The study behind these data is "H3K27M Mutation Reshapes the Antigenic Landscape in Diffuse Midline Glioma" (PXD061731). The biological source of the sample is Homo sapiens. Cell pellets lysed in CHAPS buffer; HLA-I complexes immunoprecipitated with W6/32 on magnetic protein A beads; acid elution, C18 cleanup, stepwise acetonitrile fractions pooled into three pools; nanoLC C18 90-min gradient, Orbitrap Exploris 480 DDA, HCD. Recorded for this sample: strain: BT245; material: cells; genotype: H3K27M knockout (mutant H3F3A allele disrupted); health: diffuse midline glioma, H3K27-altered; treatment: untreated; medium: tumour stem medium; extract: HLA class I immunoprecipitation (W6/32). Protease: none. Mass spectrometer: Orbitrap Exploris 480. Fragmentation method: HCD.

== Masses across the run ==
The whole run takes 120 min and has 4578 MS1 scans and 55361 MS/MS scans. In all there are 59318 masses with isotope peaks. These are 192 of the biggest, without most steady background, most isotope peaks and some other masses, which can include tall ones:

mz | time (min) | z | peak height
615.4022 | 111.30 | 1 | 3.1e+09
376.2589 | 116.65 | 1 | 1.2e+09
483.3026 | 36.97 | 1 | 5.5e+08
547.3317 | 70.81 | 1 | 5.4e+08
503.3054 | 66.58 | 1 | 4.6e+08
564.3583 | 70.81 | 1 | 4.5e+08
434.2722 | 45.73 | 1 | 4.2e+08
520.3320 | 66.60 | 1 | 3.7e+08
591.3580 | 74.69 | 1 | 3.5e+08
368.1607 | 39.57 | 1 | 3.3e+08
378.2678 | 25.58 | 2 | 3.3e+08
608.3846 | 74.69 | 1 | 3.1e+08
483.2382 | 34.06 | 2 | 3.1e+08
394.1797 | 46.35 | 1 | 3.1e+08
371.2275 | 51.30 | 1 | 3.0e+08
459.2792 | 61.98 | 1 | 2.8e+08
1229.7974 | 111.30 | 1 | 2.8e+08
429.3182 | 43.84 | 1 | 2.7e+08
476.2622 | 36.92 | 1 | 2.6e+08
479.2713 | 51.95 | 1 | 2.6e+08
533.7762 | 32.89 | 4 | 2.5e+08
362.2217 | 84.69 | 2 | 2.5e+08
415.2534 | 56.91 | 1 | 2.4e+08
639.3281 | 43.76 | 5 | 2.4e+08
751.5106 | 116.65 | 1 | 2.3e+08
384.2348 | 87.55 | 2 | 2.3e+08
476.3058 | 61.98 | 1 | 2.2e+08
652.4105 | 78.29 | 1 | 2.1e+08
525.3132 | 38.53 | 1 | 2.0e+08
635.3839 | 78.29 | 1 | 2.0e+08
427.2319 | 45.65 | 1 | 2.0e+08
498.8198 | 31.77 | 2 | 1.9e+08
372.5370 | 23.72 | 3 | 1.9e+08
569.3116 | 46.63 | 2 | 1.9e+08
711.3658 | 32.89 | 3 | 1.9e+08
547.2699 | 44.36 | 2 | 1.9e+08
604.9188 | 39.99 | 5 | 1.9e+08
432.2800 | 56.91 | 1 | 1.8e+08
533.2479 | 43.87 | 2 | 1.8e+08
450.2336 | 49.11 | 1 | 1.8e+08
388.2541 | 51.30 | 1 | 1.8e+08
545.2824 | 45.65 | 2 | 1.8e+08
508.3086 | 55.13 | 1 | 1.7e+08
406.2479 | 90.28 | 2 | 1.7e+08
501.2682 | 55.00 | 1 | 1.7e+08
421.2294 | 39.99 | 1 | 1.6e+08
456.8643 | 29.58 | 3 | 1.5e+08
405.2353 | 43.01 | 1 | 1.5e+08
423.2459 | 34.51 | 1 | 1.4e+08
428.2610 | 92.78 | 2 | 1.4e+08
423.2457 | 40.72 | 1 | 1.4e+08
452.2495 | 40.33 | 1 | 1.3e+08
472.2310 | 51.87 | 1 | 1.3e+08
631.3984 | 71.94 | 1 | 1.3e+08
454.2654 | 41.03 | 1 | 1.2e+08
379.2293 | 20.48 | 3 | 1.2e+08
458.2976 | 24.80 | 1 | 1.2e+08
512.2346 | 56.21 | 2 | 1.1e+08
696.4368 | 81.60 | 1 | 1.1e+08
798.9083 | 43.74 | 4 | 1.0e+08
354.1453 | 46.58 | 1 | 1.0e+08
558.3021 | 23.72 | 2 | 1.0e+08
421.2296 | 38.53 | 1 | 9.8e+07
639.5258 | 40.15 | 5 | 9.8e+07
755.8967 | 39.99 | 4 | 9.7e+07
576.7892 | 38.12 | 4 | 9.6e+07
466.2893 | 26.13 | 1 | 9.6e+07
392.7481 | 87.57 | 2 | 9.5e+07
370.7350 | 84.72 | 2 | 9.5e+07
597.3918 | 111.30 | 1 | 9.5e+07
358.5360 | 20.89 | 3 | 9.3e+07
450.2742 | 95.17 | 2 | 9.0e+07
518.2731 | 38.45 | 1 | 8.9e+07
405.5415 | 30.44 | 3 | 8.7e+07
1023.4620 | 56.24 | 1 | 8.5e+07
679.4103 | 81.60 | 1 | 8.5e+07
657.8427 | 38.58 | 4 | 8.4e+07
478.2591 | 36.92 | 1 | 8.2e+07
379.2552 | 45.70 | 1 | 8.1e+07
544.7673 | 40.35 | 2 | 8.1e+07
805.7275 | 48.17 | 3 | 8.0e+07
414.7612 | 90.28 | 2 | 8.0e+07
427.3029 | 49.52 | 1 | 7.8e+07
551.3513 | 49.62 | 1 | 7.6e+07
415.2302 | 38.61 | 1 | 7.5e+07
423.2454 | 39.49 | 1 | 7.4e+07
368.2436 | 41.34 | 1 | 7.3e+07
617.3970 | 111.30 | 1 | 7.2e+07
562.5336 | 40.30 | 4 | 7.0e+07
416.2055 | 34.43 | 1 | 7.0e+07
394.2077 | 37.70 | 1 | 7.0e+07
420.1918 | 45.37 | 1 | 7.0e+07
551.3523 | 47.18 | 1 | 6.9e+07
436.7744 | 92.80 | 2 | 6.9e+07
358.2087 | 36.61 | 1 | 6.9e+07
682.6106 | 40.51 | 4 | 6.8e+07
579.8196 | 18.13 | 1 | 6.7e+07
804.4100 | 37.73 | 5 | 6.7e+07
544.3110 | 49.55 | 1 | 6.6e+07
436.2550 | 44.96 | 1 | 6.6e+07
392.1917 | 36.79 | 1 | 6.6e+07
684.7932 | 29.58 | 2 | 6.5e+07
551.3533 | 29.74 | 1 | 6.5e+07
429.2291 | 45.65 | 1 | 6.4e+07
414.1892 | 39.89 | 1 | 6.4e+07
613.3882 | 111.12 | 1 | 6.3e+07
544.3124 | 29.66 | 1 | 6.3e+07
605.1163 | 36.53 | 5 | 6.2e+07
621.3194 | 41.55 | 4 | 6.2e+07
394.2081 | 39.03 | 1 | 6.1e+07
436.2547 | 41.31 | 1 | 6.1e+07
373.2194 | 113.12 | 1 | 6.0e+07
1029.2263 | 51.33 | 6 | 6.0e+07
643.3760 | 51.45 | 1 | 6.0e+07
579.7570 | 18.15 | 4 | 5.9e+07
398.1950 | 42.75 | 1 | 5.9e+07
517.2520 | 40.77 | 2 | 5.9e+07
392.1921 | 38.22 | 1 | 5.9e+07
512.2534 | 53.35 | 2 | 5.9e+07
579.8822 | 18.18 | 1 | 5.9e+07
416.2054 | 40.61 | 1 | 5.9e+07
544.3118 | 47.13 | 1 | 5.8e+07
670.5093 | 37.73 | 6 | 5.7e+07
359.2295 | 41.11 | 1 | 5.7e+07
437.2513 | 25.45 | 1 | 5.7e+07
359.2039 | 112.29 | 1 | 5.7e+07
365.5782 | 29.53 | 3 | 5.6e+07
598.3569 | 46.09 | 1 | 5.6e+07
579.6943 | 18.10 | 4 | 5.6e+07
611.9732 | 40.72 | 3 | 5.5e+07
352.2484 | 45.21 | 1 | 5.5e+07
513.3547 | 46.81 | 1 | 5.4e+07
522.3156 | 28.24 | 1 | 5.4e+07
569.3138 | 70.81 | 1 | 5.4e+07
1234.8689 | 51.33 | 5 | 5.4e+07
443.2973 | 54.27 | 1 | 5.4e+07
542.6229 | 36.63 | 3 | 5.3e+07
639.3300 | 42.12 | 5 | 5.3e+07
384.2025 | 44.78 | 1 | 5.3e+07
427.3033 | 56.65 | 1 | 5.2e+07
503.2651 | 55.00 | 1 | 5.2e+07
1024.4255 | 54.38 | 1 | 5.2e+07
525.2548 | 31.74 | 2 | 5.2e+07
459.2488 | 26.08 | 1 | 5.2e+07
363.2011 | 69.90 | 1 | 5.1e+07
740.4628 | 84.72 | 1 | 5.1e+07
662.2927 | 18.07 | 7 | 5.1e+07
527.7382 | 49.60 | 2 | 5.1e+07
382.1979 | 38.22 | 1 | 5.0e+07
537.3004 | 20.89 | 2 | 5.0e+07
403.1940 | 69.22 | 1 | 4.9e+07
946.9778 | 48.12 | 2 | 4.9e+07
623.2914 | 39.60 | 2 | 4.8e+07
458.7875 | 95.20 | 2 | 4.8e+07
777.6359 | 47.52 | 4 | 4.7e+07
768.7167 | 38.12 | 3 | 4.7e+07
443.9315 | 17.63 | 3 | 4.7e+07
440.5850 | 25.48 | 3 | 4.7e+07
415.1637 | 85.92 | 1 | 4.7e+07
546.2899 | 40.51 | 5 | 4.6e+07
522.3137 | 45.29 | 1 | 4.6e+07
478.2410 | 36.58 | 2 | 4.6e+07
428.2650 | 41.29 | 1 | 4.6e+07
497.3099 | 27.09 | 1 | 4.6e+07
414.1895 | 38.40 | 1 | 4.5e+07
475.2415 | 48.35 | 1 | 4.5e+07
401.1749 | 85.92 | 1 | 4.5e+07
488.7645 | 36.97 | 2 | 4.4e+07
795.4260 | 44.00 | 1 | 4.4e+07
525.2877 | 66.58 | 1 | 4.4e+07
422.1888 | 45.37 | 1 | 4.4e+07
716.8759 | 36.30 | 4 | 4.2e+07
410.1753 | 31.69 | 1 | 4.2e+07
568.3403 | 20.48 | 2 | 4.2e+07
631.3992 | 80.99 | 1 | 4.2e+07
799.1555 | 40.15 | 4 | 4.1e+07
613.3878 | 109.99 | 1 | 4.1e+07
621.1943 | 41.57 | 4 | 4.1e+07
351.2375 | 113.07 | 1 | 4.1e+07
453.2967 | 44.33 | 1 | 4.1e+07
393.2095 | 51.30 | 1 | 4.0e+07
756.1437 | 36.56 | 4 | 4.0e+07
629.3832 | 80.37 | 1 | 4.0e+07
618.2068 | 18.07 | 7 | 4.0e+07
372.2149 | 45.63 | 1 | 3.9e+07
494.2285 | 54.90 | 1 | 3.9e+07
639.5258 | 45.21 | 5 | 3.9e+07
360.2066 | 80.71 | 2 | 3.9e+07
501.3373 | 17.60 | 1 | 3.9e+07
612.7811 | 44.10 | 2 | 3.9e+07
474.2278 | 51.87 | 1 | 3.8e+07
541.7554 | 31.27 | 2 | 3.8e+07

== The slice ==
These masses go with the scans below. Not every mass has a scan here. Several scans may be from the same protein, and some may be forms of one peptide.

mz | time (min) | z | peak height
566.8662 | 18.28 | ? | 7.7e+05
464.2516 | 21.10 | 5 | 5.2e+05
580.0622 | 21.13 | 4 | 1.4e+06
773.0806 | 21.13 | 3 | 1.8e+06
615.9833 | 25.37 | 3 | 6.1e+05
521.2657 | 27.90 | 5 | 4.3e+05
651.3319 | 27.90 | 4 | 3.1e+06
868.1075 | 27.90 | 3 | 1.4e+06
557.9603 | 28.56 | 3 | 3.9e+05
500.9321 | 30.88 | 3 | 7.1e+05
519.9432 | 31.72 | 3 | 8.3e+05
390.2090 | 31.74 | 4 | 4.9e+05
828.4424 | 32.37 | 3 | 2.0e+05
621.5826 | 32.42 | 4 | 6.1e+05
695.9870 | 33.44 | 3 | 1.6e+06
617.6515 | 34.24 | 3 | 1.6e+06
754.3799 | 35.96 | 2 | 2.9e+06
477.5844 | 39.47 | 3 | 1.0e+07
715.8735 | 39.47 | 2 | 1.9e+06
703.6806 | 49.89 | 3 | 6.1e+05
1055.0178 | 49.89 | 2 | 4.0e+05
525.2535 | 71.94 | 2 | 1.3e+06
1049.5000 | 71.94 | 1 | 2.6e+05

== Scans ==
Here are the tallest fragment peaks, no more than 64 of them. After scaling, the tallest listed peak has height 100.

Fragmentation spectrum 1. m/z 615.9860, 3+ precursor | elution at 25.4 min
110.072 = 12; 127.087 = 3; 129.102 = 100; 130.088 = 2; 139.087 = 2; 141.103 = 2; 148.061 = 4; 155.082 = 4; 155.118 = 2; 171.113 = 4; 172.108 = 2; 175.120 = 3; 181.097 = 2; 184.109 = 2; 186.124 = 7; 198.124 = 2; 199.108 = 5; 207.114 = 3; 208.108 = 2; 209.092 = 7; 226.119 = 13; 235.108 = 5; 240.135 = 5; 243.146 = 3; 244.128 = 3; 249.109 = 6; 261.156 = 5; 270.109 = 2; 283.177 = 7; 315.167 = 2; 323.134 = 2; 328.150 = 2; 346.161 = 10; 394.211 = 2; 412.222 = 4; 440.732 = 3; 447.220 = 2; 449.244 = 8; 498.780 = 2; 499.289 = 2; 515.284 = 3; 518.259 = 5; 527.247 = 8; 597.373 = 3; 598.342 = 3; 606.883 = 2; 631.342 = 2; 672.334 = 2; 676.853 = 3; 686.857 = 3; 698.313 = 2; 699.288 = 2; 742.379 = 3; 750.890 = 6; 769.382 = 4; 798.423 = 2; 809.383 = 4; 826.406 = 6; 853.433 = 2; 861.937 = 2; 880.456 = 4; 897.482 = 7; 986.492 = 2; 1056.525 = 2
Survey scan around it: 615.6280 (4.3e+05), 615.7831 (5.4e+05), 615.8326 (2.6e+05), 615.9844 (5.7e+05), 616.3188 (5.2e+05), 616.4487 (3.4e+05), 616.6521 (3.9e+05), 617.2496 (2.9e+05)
Best candidate: KEEKPSVSKVEMQPTE [highly likely]
Source protein: Band 4.1-like protein 2 (EPB41L2, O43491)
Ion assignments:
* 148.061 = y1+
* 240.135 = b2-H2O+
* 249.109 = y2+
* 328.150 = y3-H2O+
* 346.161 = y3+
* 515.284 = b4+
* 686.857 = b12++
* 742.379 = b13-NH3++
* 750.890 = b13++

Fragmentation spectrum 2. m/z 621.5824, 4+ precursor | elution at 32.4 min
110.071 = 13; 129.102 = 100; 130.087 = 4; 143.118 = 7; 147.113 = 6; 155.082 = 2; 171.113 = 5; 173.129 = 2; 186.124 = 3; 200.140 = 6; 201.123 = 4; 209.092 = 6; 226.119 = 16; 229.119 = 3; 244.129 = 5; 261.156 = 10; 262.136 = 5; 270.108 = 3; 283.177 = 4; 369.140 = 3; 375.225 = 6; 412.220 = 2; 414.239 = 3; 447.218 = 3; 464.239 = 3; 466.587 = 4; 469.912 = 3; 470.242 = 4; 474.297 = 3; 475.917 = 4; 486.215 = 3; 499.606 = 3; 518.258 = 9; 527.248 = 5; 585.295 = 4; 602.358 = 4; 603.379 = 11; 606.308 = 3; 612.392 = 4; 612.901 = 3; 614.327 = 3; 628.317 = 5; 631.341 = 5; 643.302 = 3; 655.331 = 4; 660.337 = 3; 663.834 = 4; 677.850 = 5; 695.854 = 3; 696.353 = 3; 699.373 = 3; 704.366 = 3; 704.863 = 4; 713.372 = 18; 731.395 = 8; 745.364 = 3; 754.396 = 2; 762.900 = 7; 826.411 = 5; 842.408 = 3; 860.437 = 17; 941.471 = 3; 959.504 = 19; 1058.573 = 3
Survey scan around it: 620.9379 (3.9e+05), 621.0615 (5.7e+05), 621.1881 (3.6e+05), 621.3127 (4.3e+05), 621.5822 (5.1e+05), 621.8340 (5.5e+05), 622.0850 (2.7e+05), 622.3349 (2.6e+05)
Best candidate: VAKDGGDKKEPTQAVVEEQVLDK [almost certain]
Source protein: Band 4.1-like protein 2 (EPB41L2, O43491)
Ion assignments:
* 129.102 = y1-H2O+
* 130.087 = y1-NH3+
* 143.118 = a2+
* 147.113 = y1+
* 171.113 = b2+
* 244.129 = y2-H2O+
* 262.136 = y2+
* 375.225 = y3+
* 414.239 = b4+
* 474.297 = y4+
* 475.917 = b14+++
* 602.358 = y5+
* 614.327 = y16+++
* 643.302 = b7+
* 677.850 = b13++
* 704.366 = b14-H2O++
* 704.863 = b14-NH3++
* 713.372 = b14++
* 731.395 = y6+
* 754.396 = b15-NH3++
* 762.900 = b15++
* 860.437 = y7+
* 941.471 = b18++
* 959.504 = y8+
* 1058.573 = y9+

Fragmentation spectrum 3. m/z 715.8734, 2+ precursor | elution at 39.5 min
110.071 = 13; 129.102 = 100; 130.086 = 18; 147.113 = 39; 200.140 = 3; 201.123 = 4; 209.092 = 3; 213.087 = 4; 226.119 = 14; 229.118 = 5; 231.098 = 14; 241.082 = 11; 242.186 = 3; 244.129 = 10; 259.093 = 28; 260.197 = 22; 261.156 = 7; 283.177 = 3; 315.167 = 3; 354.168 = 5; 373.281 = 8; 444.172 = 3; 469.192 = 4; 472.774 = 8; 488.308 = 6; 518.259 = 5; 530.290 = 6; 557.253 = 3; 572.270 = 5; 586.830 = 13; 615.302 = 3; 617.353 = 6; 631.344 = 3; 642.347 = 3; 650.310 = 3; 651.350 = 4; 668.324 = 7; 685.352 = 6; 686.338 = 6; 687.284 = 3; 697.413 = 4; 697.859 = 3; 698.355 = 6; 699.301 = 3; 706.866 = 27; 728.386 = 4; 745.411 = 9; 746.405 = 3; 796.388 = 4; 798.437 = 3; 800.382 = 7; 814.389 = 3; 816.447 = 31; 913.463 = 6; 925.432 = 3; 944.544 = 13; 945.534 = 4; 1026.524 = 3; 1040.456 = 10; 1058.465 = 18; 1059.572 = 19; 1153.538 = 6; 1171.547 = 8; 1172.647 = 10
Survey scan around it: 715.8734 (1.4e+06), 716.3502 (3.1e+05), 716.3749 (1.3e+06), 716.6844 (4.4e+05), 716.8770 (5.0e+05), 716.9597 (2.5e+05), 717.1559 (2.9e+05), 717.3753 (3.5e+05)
Best candidate: EELDKAQEDILK [almost certain]
Source protein: Band 4.1-like protein 2 (EPB41L2, O43491)
Ion assignments:
* 129.102 = y1-H2O+
* 130.086 = y1-NH3+
* 147.113 = y1+
* 200.140 = internal KA
* 201.123 = internal LD-CO
* 229.118 = internal LD
* 231.098 = a2+
* 241.082 = b2-H2O+
* 242.186 = y2-H2O+
* 244.129 = internal DK
* 259.093 = b2+
* 260.197 = y2+
* 315.167 = internal DKA
* 354.168 = b3-H2O+
* 373.281 = y3+
* 444.172 = internal AQED
* 469.192 = b4-H2O+
* 472.774 = y8++
* 488.308 = y4+
* 530.290 = y9++
* 586.830 = y10++
* 615.302 = b5+
* 617.353 = y5+
* 642.347 = y11-H2O++
* 651.350 = y11++
* 668.324 = b6-H2O+
* 686.338 = b6+
* 706.866 = precursor-H2O++
* 728.386 = y6-NH3+
* 745.411 = y6+
* 796.388 = b7-H2O+
* 798.437 = y7-H2O+
* 814.389 = b7+
* 816.447 = y7+
* 925.432 = b8-H2O+
* 944.544 = y8+
* 1040.456 = b9-H2O+
* 1058.465 = b9+
* 1059.572 = y9+
* 1153.538 = b10-H2O+
* 1171.547 = b10+
* 1172.647 = y10+

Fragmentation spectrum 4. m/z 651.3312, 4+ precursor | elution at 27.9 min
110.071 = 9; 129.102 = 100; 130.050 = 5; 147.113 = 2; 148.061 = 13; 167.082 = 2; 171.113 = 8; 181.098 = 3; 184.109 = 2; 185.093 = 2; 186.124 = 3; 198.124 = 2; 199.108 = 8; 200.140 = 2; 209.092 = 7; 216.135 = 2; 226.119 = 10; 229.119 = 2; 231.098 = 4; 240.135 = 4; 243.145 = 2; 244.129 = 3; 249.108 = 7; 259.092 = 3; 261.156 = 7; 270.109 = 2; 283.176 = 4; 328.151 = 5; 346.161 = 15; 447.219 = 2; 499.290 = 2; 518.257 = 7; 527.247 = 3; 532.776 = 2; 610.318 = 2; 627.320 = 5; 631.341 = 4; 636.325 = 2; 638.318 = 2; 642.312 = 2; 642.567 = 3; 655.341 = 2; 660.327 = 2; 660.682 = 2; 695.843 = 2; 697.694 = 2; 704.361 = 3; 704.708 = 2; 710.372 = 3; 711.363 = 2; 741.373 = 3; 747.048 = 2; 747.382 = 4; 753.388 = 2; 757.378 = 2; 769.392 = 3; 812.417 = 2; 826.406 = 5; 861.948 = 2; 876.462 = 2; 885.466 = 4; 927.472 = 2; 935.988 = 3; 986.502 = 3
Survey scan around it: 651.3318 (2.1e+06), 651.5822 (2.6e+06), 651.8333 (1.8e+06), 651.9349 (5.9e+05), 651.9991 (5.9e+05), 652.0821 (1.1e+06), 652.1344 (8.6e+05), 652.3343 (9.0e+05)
Relative to scan 1, this peptide measures about 756.36 Da heavier. The peaks in common include scan 1's y1+, y2+ and y3+.
Best candidate: EEKPSVSKEEKPSVSKVEMQPTE [highly likely]
Source protein: Band 4.1-like protein 2 (EPB41L2, O43491)
Ion assignments:
* 130.050 = y1-H2O+
* 148.061 = y1+
* 185.093 = b3-H2O++
* 231.098 = a2+
* 249.108 = y2+
* 259.092 = b2+
* 328.151 = y3-H2O+
* 346.161 = y3+
* 499.290 = internal PSVSK
* 627.320 = b11-H2O++
* 636.325 = b11++
* 710.372 = b19+++
* 757.378 = b7+
* 769.392 = b14-NH3++
* 812.417 = b15-H2O++
* 876.462 = b16-H2O++
* 885.466 = b8+

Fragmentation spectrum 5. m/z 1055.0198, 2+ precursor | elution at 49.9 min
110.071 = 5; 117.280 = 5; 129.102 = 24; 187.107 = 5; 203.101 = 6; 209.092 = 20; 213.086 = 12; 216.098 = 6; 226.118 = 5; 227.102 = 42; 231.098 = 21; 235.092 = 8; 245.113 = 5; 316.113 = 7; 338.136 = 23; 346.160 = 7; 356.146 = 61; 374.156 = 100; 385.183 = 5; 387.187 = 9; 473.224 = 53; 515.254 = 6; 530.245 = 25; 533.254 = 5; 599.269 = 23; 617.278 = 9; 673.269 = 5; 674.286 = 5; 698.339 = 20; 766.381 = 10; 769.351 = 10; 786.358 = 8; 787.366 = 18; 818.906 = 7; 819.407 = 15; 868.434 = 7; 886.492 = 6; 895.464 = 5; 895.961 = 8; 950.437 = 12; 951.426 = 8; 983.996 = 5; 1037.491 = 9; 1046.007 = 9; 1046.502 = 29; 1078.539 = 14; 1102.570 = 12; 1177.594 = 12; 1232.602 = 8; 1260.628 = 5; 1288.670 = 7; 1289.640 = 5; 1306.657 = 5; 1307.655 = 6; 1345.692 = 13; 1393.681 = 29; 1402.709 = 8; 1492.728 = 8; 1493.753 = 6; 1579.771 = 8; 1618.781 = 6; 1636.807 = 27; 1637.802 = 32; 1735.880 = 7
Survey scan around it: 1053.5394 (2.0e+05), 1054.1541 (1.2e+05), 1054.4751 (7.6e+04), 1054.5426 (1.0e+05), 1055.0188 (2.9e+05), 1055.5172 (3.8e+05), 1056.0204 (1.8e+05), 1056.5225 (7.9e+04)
Best candidate: (+42.01)-TTEVGSVSEVKKDSSQLGTD [almost certain]
Source protein: Band 4.1-like protein 2 (EPB41L2, O43491)
Ion assignments:
* 187.107 = internal SV
* 203.101 = internal TE-CO
* 213.086 = internal TE-H2O
* 216.098 = internal SQ
* 227.102 = b2-H2O+
* 231.098 = internal TE
* 235.092 = y2+
* 245.113 = b2+
* 346.160 = a3+
* 356.146 = b3-H2O+
* 374.156 = b3+
* 387.187 = y4-H2O+
* 473.224 = b4+
* 515.254 = y5-H2O+
* 530.245 = b5+
* 533.254 = y5+
* 599.269 = b6-H2O+
* 617.278 = b6+
* 698.339 = b7-H2O+
* 818.906 = y16++
* 868.434 = y17++
* 950.437 = y9+
* 1046.007 = precursor-H2O++
* 1046.502 = precursor-NH3++
* 1078.539 = y10+
* 1177.594 = y11+
* 1289.640 = y12-NH3+
* 1306.657 = y12+
* 1307.655 = y12+ M+1
* 1393.681 = y13+
* 1402.709 = b13+
* 1492.728 = y14+
* 1579.771 = y15+
* 1618.781 = y16-H2O+
* 1636.807 = y16+
* 1637.802 = y16+ M+1
* 1735.880 = y17+

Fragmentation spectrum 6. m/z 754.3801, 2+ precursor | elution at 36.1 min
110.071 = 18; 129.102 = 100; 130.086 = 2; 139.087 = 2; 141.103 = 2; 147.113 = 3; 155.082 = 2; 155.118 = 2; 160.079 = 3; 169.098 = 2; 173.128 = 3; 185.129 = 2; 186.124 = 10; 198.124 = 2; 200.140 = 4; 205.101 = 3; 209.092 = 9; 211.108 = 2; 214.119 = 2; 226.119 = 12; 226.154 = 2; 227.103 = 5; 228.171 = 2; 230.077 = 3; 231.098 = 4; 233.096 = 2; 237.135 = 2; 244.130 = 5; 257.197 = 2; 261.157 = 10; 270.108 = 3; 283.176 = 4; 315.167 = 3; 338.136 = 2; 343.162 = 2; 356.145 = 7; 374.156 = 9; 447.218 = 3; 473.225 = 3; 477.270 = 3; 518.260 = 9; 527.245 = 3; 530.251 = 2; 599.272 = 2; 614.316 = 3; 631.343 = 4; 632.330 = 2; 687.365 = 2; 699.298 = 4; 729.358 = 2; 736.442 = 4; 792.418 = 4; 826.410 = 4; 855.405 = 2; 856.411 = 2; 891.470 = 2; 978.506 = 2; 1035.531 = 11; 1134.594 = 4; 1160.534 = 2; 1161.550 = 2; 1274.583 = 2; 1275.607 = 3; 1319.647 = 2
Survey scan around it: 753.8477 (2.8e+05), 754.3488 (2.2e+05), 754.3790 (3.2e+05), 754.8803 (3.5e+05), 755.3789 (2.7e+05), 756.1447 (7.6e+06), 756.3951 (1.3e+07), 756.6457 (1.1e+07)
Against scan 5, the neutral mass is about 601.28 Da lighter. The peaks in common include that scan's b3+, b4+ and b5+. Moved by the same mass, divided by the ion's charge: that scan's y10+ to 477.270 (y4+ here), y13+ to 792.418 (y7+ here), y15+ to 978.506 (y9+ here), y16+ to 1035.531 (y10+ here), y16++ to 518.260 (y10++ here).
Best candidate: (+42.01)-TTEVGSVSEVKKDS [almost certain]
Source protein: Band 4.1-like protein 2 (EPB41L2, O43491)
Ion assignments:
* 227.103 = b2-H2O+
* 356.145 = b3-H2O+
* 374.156 = b3+
* 473.225 = b4+
* 477.270 = y4+
* 518.260 = y10++
* 530.251 = b5+
* 599.272 = b6-H2O+
* 632.330 = y12++
* 687.365 = y6-H2O+
* 792.418 = y7+
* 891.470 = y8+
* 978.506 = y9+
* 1035.531 = y10+
* 1134.594 = y11+

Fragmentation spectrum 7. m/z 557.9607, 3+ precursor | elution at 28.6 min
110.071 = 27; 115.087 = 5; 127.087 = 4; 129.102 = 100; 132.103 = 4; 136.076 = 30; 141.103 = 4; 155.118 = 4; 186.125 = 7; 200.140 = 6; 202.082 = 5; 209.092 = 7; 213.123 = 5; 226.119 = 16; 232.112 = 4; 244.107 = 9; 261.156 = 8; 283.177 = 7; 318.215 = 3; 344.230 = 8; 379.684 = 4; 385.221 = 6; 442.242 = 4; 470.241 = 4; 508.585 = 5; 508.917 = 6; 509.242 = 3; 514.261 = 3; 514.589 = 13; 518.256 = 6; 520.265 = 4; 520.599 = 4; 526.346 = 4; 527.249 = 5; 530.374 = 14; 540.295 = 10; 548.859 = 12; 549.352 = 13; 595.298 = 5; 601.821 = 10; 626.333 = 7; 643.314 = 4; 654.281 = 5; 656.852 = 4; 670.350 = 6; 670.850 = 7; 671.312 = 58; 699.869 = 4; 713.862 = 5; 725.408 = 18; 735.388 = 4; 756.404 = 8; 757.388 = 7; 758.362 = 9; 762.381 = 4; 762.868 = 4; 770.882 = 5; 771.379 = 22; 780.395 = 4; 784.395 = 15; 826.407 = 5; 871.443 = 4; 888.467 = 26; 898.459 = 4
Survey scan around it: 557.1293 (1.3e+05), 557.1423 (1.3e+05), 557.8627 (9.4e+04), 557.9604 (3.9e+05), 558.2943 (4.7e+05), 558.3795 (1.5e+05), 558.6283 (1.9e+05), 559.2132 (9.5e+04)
Best candidate: RVEGDNIYVRHSNL [almost certain]
Source protein: Band 4.1-like protein 2 (EPB41L2, O43491)
Ion assignments:
* 110.071 = imm(H)
* 132.103 = y1+
* 136.076 = imm(Y)
* 385.221 = b3+
* 442.242 = b4+
* 470.241 = y4+
* 601.821 = b10++
* 626.333 = y5+
* 643.314 = a6+
* 654.281 = b6-NH3+
* 670.350 = b11++
* 670.850 = b11++ M+1
* 671.312 = b6+
* 713.862 = b12++
* 725.408 = y6+
* 756.404 = a7+
* 762.381 = b13-NH3++
* 770.882 = b13++
* 784.395 = b7+
* 871.443 = y7-NH3+
* 888.467 = y7+

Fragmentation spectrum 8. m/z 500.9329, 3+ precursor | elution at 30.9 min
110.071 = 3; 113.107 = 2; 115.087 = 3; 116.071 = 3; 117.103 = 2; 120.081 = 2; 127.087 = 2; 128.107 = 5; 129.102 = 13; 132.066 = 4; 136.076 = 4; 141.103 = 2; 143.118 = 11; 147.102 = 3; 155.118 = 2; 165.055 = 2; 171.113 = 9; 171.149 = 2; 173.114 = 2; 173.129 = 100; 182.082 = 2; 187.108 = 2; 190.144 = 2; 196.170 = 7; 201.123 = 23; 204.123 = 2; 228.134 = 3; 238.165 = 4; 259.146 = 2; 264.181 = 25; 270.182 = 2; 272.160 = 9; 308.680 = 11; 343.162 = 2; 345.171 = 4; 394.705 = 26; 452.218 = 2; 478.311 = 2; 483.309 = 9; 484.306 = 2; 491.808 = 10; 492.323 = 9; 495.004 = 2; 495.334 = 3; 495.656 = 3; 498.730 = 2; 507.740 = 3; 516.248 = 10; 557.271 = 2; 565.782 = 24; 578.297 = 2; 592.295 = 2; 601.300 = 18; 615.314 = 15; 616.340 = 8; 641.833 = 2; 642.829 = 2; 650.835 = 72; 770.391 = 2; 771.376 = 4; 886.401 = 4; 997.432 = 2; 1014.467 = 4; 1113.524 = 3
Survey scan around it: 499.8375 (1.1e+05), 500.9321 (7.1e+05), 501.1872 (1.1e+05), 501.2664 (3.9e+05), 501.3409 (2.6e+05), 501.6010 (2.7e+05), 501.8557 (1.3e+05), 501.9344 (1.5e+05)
Best candidate: SIAVVQDGDGRREV [almost certain]
Source protein: Band 4.1-like protein 2 (EPB41L2, O43491)
Ion assignments:
* 143.118 = internal AV-CO
* 171.113 = internal AV
* 173.129 = a2+
* 201.123 = b2+
* 228.134 = internal VQ
* 270.182 = internal AVV
* 272.160 = b3+
* 308.680 = y5++
* 343.162 = internal VQD
* 394.705 = y7++
* 452.218 = y8++
* 516.248 = y9++
* 557.271 = y10-NH3++
* 565.782 = y10++
* 615.314 = y11++
* 641.833 = y12-H2O++
* 650.835 = y12++
* 771.376 = y7-NH3+
* 886.401 = y8-NH3+
* 1014.467 = y9-NH3+
* 1113.524 = y10-NH3+

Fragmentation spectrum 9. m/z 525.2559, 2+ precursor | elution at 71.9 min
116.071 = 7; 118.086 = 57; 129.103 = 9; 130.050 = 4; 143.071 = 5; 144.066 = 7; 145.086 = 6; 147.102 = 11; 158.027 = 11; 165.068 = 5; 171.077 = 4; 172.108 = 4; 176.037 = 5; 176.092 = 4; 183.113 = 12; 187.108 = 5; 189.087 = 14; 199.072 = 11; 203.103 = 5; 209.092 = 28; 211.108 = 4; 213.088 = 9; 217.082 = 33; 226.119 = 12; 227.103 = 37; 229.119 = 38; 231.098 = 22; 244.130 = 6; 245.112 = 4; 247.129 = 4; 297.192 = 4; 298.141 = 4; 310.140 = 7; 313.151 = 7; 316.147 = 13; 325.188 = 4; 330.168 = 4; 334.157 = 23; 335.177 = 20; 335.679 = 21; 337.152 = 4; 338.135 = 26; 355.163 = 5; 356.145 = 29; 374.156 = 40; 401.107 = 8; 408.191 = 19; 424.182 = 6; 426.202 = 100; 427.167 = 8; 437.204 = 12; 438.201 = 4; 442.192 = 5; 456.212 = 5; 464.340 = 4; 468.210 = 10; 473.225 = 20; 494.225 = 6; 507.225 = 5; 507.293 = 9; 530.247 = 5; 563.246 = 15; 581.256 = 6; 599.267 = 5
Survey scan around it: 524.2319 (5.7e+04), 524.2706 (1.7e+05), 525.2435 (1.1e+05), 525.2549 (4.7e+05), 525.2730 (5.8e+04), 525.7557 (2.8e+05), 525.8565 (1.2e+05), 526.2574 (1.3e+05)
Against scan 6, the neutral mass is about 458.25 Da lighter. The peaks in common include scan 6's b3+, b4+ and b5+.
Best candidate: (+42.01)-TTEVGSVSEV [almost certain]
Source protein: Band 4.1-like protein 2 (EPB41L2, O43491)
Ion assignments:
* 116.071 = a1+
* 118.086 = y1+
* 144.066 = b1+
* 226.119 = internal VGS-H2O
* 227.103 = b2-H2O+
* 229.119 = y2-H2O+
* 244.130 = internal VGS
* 245.112 = b2+
* 247.129 = y2+
* 316.147 = y3-H2O+
* 330.168 = internal TEV
* 334.157 = y3+
* 356.145 = b3-H2O+
* 374.156 = b3+
* 473.225 = b4+
* 530.247 = b5+
* 599.267 = b6-H2O+

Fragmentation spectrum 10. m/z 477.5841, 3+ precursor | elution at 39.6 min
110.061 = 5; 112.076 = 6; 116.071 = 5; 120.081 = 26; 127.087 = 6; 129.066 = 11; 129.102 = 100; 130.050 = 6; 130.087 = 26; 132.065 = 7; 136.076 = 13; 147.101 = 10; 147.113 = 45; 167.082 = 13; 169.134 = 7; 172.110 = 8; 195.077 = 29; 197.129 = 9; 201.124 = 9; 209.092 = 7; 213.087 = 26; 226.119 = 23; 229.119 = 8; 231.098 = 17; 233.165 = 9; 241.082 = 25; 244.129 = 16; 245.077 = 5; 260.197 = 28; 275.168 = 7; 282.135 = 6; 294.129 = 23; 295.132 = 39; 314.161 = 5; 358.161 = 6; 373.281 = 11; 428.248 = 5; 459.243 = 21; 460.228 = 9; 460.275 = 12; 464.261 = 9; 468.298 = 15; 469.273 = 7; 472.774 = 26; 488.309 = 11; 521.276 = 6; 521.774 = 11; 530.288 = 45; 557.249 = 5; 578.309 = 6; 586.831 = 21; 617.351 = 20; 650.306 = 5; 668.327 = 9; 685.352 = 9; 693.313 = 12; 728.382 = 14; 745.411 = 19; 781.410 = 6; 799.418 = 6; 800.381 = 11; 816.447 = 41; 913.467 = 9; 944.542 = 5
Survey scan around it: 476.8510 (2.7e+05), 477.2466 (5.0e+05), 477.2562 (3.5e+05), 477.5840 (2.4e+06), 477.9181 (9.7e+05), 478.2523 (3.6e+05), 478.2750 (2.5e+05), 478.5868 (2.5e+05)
The same neutral mass as scan 3, in a different charge state and at about the same time. The peaks in common include that scan's y4+, y5+, y6+, y7+, y8+, y8++, y9++ and y10++.
Best candidate: EELDKAQEDILK [almost certain]
Source protein: Band 4.1-like protein 2 (EPB41L2, O43491)
Ion assignments:
* 129.102 = y1-H2O+
* 130.087 = y1-NH3+
* 147.113 = y1+
* 201.124 = internal LD-CO
* 229.119 = internal LD
* 231.098 = a2+
* 241.082 = b2-H2O+
* 244.129 = internal DK
* 245.077 = internal ED
* 260.197 = y2+
* 358.161 = internal ELD
* 373.281 = y3+
* 428.248 = internal LDKA
* 464.261 = y8-NH3++
* 472.774 = y8++
* 488.309 = y4+
* 521.774 = y9-NH3++
* 530.288 = y9++
* 586.831 = y10++
* 617.351 = y5+
* 668.327 = b6-H2O+
* 728.382 = y6-NH3+
* 745.411 = y6+
* 799.418 = y7-NH3+
* 816.447 = y7+
* 944.542 = y8+

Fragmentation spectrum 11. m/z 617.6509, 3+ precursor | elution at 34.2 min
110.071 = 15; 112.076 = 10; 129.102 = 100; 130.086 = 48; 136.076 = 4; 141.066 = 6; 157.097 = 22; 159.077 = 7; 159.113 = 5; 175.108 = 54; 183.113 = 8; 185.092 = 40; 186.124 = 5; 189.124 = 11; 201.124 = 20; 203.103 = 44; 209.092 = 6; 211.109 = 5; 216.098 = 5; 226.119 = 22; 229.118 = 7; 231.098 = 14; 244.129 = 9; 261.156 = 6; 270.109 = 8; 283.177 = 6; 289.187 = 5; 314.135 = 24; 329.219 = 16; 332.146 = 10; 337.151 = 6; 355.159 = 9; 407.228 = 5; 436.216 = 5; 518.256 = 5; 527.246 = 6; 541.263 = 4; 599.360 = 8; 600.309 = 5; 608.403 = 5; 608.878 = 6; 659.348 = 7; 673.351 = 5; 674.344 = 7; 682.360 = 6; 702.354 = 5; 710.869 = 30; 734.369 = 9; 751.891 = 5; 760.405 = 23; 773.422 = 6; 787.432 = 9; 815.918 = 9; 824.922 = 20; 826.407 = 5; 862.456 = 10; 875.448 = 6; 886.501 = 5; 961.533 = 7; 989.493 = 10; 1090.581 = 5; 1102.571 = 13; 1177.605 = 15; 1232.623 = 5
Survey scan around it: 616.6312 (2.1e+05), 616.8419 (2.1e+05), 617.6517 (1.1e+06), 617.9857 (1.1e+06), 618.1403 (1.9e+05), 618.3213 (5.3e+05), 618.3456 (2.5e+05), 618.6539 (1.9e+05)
Best candidate: TTEVGSVSEVKKDSSQLG [almost certain]
Source protein: Band 4.1-like protein 2 (EPB41L2, O43491)
Ion assignments:
* 129.102 = internal VG-CO
* 157.097 = internal VG
* 175.108 = a2+
* 185.092 = b2-H2O+
* 189.124 = y2+
* 201.124 = internal EV-CO
* 203.103 = b2+
* 211.109 = internal EV-H2O
* 216.098 = internal SQ
* 229.118 = internal EV
* 231.098 = internal TE
* 244.129 = internal KD
* 314.135 = b3-H2O+
* 332.146 = b3+
* 673.351 = y13-H2O++
* 674.344 = b7+
* 682.360 = y13++
* 702.354 = y14-NH3++
* 710.869 = y14++
* 734.369 = y7+
* 751.891 = y15-NH3++
* 760.405 = y15++
* 815.918 = y16-H2O++
* 824.922 = y16++
* 862.456 = y8+
* 875.448 = y17++
* 961.533 = y9+
* 989.493 = b10+
* 1090.581 = y10+
* 1177.605 = y11+

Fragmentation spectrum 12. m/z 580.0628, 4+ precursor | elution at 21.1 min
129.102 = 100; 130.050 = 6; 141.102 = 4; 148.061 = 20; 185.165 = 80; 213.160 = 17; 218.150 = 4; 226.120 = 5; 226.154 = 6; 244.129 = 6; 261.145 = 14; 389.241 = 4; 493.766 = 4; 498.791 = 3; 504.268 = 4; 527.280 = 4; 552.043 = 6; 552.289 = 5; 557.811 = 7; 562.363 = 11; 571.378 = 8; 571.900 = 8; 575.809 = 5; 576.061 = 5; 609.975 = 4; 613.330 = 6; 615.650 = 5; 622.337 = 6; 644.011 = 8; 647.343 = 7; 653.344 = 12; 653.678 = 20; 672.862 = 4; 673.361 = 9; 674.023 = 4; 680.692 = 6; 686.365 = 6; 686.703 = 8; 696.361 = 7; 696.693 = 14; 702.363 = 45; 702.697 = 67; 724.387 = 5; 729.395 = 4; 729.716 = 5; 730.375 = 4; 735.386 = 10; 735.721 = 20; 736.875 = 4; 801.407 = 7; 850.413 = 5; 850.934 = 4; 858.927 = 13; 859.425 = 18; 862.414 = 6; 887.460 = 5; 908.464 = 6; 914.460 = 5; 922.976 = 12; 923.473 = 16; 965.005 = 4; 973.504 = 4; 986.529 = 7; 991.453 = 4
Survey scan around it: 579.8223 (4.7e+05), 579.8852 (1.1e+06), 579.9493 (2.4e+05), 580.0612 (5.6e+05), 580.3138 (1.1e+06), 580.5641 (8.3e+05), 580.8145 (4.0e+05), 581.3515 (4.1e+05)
Best candidate: LVSKEREEKVKETQEDKLE [almost certain]
Source protein: Band 4.1-like protein 2 (EPB41L2, O43491)
Ion assignments:
* 130.050 = y1-H2O+
* 148.061 = y1+
* 185.165 = a2+
* 213.160 = b2+
* 261.145 = y2+
* 389.241 = y3+
* 504.268 = y4+
* 575.809 = precursor-NH3++++
* 576.061 = precursor-NH3++++ M+1
* 673.361 = y16+++
* 686.365 = b17+++
* 686.703 = b17+++ M+1
* 702.363 = y17+++
* 702.697 = y17+++ M+1
* 735.386 = y18+++
* 735.721 = y18+++ M+1
* 862.414 = y7+
* 965.005 = b16++
* 991.453 = y8+

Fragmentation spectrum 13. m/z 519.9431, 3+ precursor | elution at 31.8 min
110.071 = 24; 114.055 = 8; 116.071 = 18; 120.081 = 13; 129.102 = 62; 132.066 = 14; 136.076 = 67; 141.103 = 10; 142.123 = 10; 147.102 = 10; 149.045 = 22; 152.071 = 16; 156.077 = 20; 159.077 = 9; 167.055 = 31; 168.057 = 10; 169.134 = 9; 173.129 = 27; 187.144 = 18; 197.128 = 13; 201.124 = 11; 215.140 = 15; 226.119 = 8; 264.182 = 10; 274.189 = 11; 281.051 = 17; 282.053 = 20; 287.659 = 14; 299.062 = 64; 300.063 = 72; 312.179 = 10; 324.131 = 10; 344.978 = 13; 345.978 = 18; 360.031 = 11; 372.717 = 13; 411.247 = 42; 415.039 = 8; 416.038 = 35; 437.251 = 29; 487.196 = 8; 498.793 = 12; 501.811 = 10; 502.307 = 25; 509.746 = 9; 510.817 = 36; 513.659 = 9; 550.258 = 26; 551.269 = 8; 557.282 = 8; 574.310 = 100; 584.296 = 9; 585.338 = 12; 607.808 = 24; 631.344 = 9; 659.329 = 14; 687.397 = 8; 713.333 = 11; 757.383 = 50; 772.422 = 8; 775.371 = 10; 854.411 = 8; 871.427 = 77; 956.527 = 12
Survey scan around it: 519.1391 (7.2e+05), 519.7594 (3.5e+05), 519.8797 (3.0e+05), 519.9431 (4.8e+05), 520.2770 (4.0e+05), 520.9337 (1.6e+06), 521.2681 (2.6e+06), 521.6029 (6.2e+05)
Best candidate: SLRVEGDNIYVRH [almost certain]
Source protein: Band 4.1-like protein 2 (EPB41L2, O43491)
Ion assignments:
* 110.071 = imm(H)
* 136.076 = imm(Y)
* 156.077 = y1+
* 173.129 = a2+
* 201.124 = b2+
* 287.659 = y4++
* 312.179 = y2+
* 411.247 = y3+
* 557.282 = y4-NH3+
* 574.310 = y4+
* 585.338 = b5+
* 687.397 = y5+
* 757.383 = b7+
* 854.411 = b8-NH3+
* 871.427 = b8+

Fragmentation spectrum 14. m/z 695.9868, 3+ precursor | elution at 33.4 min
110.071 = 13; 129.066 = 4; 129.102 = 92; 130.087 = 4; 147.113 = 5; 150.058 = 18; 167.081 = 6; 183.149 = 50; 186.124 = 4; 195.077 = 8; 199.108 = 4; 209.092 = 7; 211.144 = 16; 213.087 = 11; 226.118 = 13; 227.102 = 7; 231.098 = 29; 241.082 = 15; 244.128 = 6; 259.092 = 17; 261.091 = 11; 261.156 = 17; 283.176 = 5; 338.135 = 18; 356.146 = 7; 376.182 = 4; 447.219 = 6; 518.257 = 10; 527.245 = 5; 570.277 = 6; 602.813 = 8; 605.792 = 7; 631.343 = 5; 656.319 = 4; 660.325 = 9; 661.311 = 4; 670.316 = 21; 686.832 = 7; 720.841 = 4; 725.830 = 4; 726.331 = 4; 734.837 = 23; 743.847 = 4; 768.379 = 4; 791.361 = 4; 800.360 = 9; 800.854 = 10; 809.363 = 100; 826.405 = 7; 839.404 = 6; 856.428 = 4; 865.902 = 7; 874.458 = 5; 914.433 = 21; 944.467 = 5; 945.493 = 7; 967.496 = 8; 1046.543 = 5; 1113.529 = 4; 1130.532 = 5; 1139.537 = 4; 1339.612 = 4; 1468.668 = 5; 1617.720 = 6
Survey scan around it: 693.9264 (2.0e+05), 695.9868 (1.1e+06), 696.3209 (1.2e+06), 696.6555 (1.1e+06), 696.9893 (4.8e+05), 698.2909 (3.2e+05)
Best candidate: EEPLPEEQRQAKGDAEEM [about even]
Source protein: Band 4.1-like protein 2 (EPB41L2, O43491), if the peptide is right
Ion assignments:
* 150.058 = y1+
* 231.098 = a2+
* 241.082 = b2-H2O+
* 259.092 = b2+
* 261.091 = y2-H2O+
* 338.135 = b3-H2O+
* 356.146 = b3+
* 800.360 = y14-H2O++
* 800.854 = y14-NH3++
* 809.363 = y14++
* 865.902 = y15++
* 914.433 = y16++
* 1617.720 = y14+

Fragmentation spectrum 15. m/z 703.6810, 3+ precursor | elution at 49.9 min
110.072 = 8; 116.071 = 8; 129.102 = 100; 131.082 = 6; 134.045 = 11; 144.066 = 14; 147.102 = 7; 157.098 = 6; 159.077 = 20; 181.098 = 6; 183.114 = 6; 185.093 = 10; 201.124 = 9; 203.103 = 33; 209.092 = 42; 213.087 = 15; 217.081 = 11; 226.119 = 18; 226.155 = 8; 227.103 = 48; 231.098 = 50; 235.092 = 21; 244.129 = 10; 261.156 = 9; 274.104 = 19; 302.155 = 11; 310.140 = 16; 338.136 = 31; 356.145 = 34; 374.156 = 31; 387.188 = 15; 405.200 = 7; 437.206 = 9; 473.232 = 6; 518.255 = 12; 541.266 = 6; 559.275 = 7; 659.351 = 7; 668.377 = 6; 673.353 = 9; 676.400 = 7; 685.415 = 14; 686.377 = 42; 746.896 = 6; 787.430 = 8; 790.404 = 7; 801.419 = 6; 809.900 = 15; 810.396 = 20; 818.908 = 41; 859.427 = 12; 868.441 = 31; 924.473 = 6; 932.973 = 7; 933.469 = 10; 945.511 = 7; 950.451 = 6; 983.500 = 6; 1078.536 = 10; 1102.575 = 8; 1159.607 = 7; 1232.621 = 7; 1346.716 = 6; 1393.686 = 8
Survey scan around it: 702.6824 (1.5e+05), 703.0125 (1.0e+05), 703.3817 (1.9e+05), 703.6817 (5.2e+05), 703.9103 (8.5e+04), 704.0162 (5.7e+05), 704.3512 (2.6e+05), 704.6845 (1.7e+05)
Same neutral mass as scan 5, at another charge and at about the same time. Recurring here: scan 5's b3+, b4+, y2+, y9+, y10+, y13+, y16++ and y17++.
Best candidate: (+42.01)-TTEVGSVSEVKKDSSQLGTD [almost certain]
Source protein: Band 4.1-like protein 2 (EPB41L2, O43491)
Ion assignments:
* 116.071 = a1+
* 134.045 = y1+
* 144.066 = b1+
* 217.081 = y2-H2O+
* 226.119 = internal VGS-H2O
* 227.103 = b2-H2O+
* 235.092 = y2+
* 244.129 = internal VGS
* 274.104 = y3-H2O+
* 356.145 = b3-H2O+
* 374.156 = b3+
* 387.188 = y4-H2O+
* 405.200 = y4+
* 473.232 = b4+
* 790.404 = y15++
* 809.900 = y16-H2O++
* 810.396 = y16-NH3++
* 818.908 = y16++
* 859.427 = y17-H2O++
* 868.441 = y17++
* 932.973 = y18++
* 933.469 = y18++ M+1
* 950.451 = y9+
* 983.500 = y19++
* 1078.536 = y10+
* 1159.607 = y11-H2O+
* 1393.686 = y13+

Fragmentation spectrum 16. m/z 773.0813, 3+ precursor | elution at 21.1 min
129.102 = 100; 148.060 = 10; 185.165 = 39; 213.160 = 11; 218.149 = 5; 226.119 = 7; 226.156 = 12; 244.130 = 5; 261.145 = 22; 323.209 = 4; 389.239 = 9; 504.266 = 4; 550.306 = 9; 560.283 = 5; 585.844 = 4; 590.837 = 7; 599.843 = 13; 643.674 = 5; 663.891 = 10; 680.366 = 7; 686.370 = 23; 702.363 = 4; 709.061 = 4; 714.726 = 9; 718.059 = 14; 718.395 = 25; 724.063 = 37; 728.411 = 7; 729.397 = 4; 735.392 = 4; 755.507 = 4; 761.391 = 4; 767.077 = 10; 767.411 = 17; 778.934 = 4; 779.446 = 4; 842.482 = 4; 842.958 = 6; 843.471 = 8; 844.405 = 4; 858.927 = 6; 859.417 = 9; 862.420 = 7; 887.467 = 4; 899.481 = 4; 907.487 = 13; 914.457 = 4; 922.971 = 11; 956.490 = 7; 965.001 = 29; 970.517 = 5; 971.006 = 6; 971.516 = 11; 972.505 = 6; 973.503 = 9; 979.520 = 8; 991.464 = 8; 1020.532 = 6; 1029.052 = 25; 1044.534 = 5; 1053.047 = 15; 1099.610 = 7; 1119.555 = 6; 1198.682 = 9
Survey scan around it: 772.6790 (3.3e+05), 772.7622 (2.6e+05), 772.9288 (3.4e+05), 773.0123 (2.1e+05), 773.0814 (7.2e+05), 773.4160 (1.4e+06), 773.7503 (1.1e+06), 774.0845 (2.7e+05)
The same neutral mass as scan 12, at another charge and at about the same time. Shared peaks include scan 12's b16++, y1+, y2+, y3+, y4+, y7+, y8+ and y17+++.
Best candidate: LVSKEREEKVKETQEDKLE [almost certain]
Source protein: Band 4.1-like protein 2 (EPB41L2, O43491)
Ion assignments:
* 148.060 = y1+
* 185.165 = a2+
* 213.160 = b2+
* 244.130 = internal DK
* 261.145 = y2+
* 389.239 = y3+
* 504.266 = y4+
* 550.306 = b9++
* 560.283 = y9++
* 590.837 = b10-H2O++
* 599.843 = b10++
* 663.891 = b11++
* 702.363 = y17+++
* 728.411 = b12++
* 767.077 = precursor-H2O+++
* 767.411 = precursor-NH3+++
* 778.934 = b13++
* 842.482 = b7+
* 842.958 = b14++
* 844.405 = y7-H2O+
* 862.420 = y7+
* 907.487 = b15++
* 956.490 = b16-NH3++
* 965.001 = b16++
* 971.516 = b8+
* 991.464 = y8+
* 1020.532 = b17-NH3++
* 1029.052 = b17++
* 1044.534 = y17-NH3++
* 1053.047 = y17++
* 1099.610 = b9+
* 1119.555 = y9+
* 1198.682 = b10+

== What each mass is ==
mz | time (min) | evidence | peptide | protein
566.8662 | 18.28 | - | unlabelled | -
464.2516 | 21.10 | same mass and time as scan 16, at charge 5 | LVSKEREEKVKETQEDKLE | EPB41L2
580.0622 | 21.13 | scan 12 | LVSKEREEKVKETQEDKLE | EPB41L2
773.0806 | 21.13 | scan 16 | LVSKEREEKVKETQEDKLE | EPB41L2
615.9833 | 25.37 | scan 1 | KEEKPSVSKVEMQPTE | EPB41L2
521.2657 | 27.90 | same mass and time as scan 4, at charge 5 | EEKPSVSKEEKPSVSKVEMQPTE | EPB41L2
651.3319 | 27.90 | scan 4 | EEKPSVSKEEKPSVSKVEMQPTE | EPB41L2
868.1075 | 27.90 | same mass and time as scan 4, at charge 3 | EEKPSVSKEEKPSVSKVEMQPTE | EPB41L2
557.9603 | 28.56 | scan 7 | RVEGDNIYVRHSNL | EPB41L2
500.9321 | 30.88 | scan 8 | SIAVVQDGDGRREV | EPB41L2
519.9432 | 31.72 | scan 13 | SLRVEGDNIYVRH | EPB41L2
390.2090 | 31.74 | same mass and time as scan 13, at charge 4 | SLRVEGDNIYVRH | EPB41L2
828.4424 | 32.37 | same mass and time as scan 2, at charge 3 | VAKDGGDKKEPTQAVVEEQVLDK | EPB41L2
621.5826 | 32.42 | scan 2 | VAKDGGDKKEPTQAVVEEQVLDK | EPB41L2
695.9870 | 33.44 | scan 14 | EEPLPEEQRQAKGDAEEM (uncertain) | EPB41L2, if the peptide is right
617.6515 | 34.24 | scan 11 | TTEVGSVSEVKKDSSQLG | EPB41L2
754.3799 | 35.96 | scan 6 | (+42.01)-TTEVGSVSEVKKDS | EPB41L2
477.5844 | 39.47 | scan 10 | EELDKAQEDILK | EPB41L2
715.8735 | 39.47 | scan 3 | EELDKAQEDILK | EPB41L2
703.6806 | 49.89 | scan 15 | (+42.01)-TTEVGSVSEVKKDSSQLGTD | EPB41L2
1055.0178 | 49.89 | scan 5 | (+42.01)-TTEVGSVSEVKKDSSQLGTD | EPB41L2
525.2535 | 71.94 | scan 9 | (+42.01)-TTEVGSVSEV | EPB41L2
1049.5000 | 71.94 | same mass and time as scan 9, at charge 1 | (+42.01)-TTEVGSVSEV | EPB41L2

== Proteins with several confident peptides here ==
- Scans 1, 2, 3, 4, 5, 6, 7, 8, 9, 10, 11, 12, 13, 15 and 16: 12 peptides of Band 4.1-like protein 2 (EPB41L2, O43491). These scans cover residues 2-21, 92-114, 145-186, 583-596, 614-629 and 632-643 of its 1005 residues. Scan 14 may belong here too.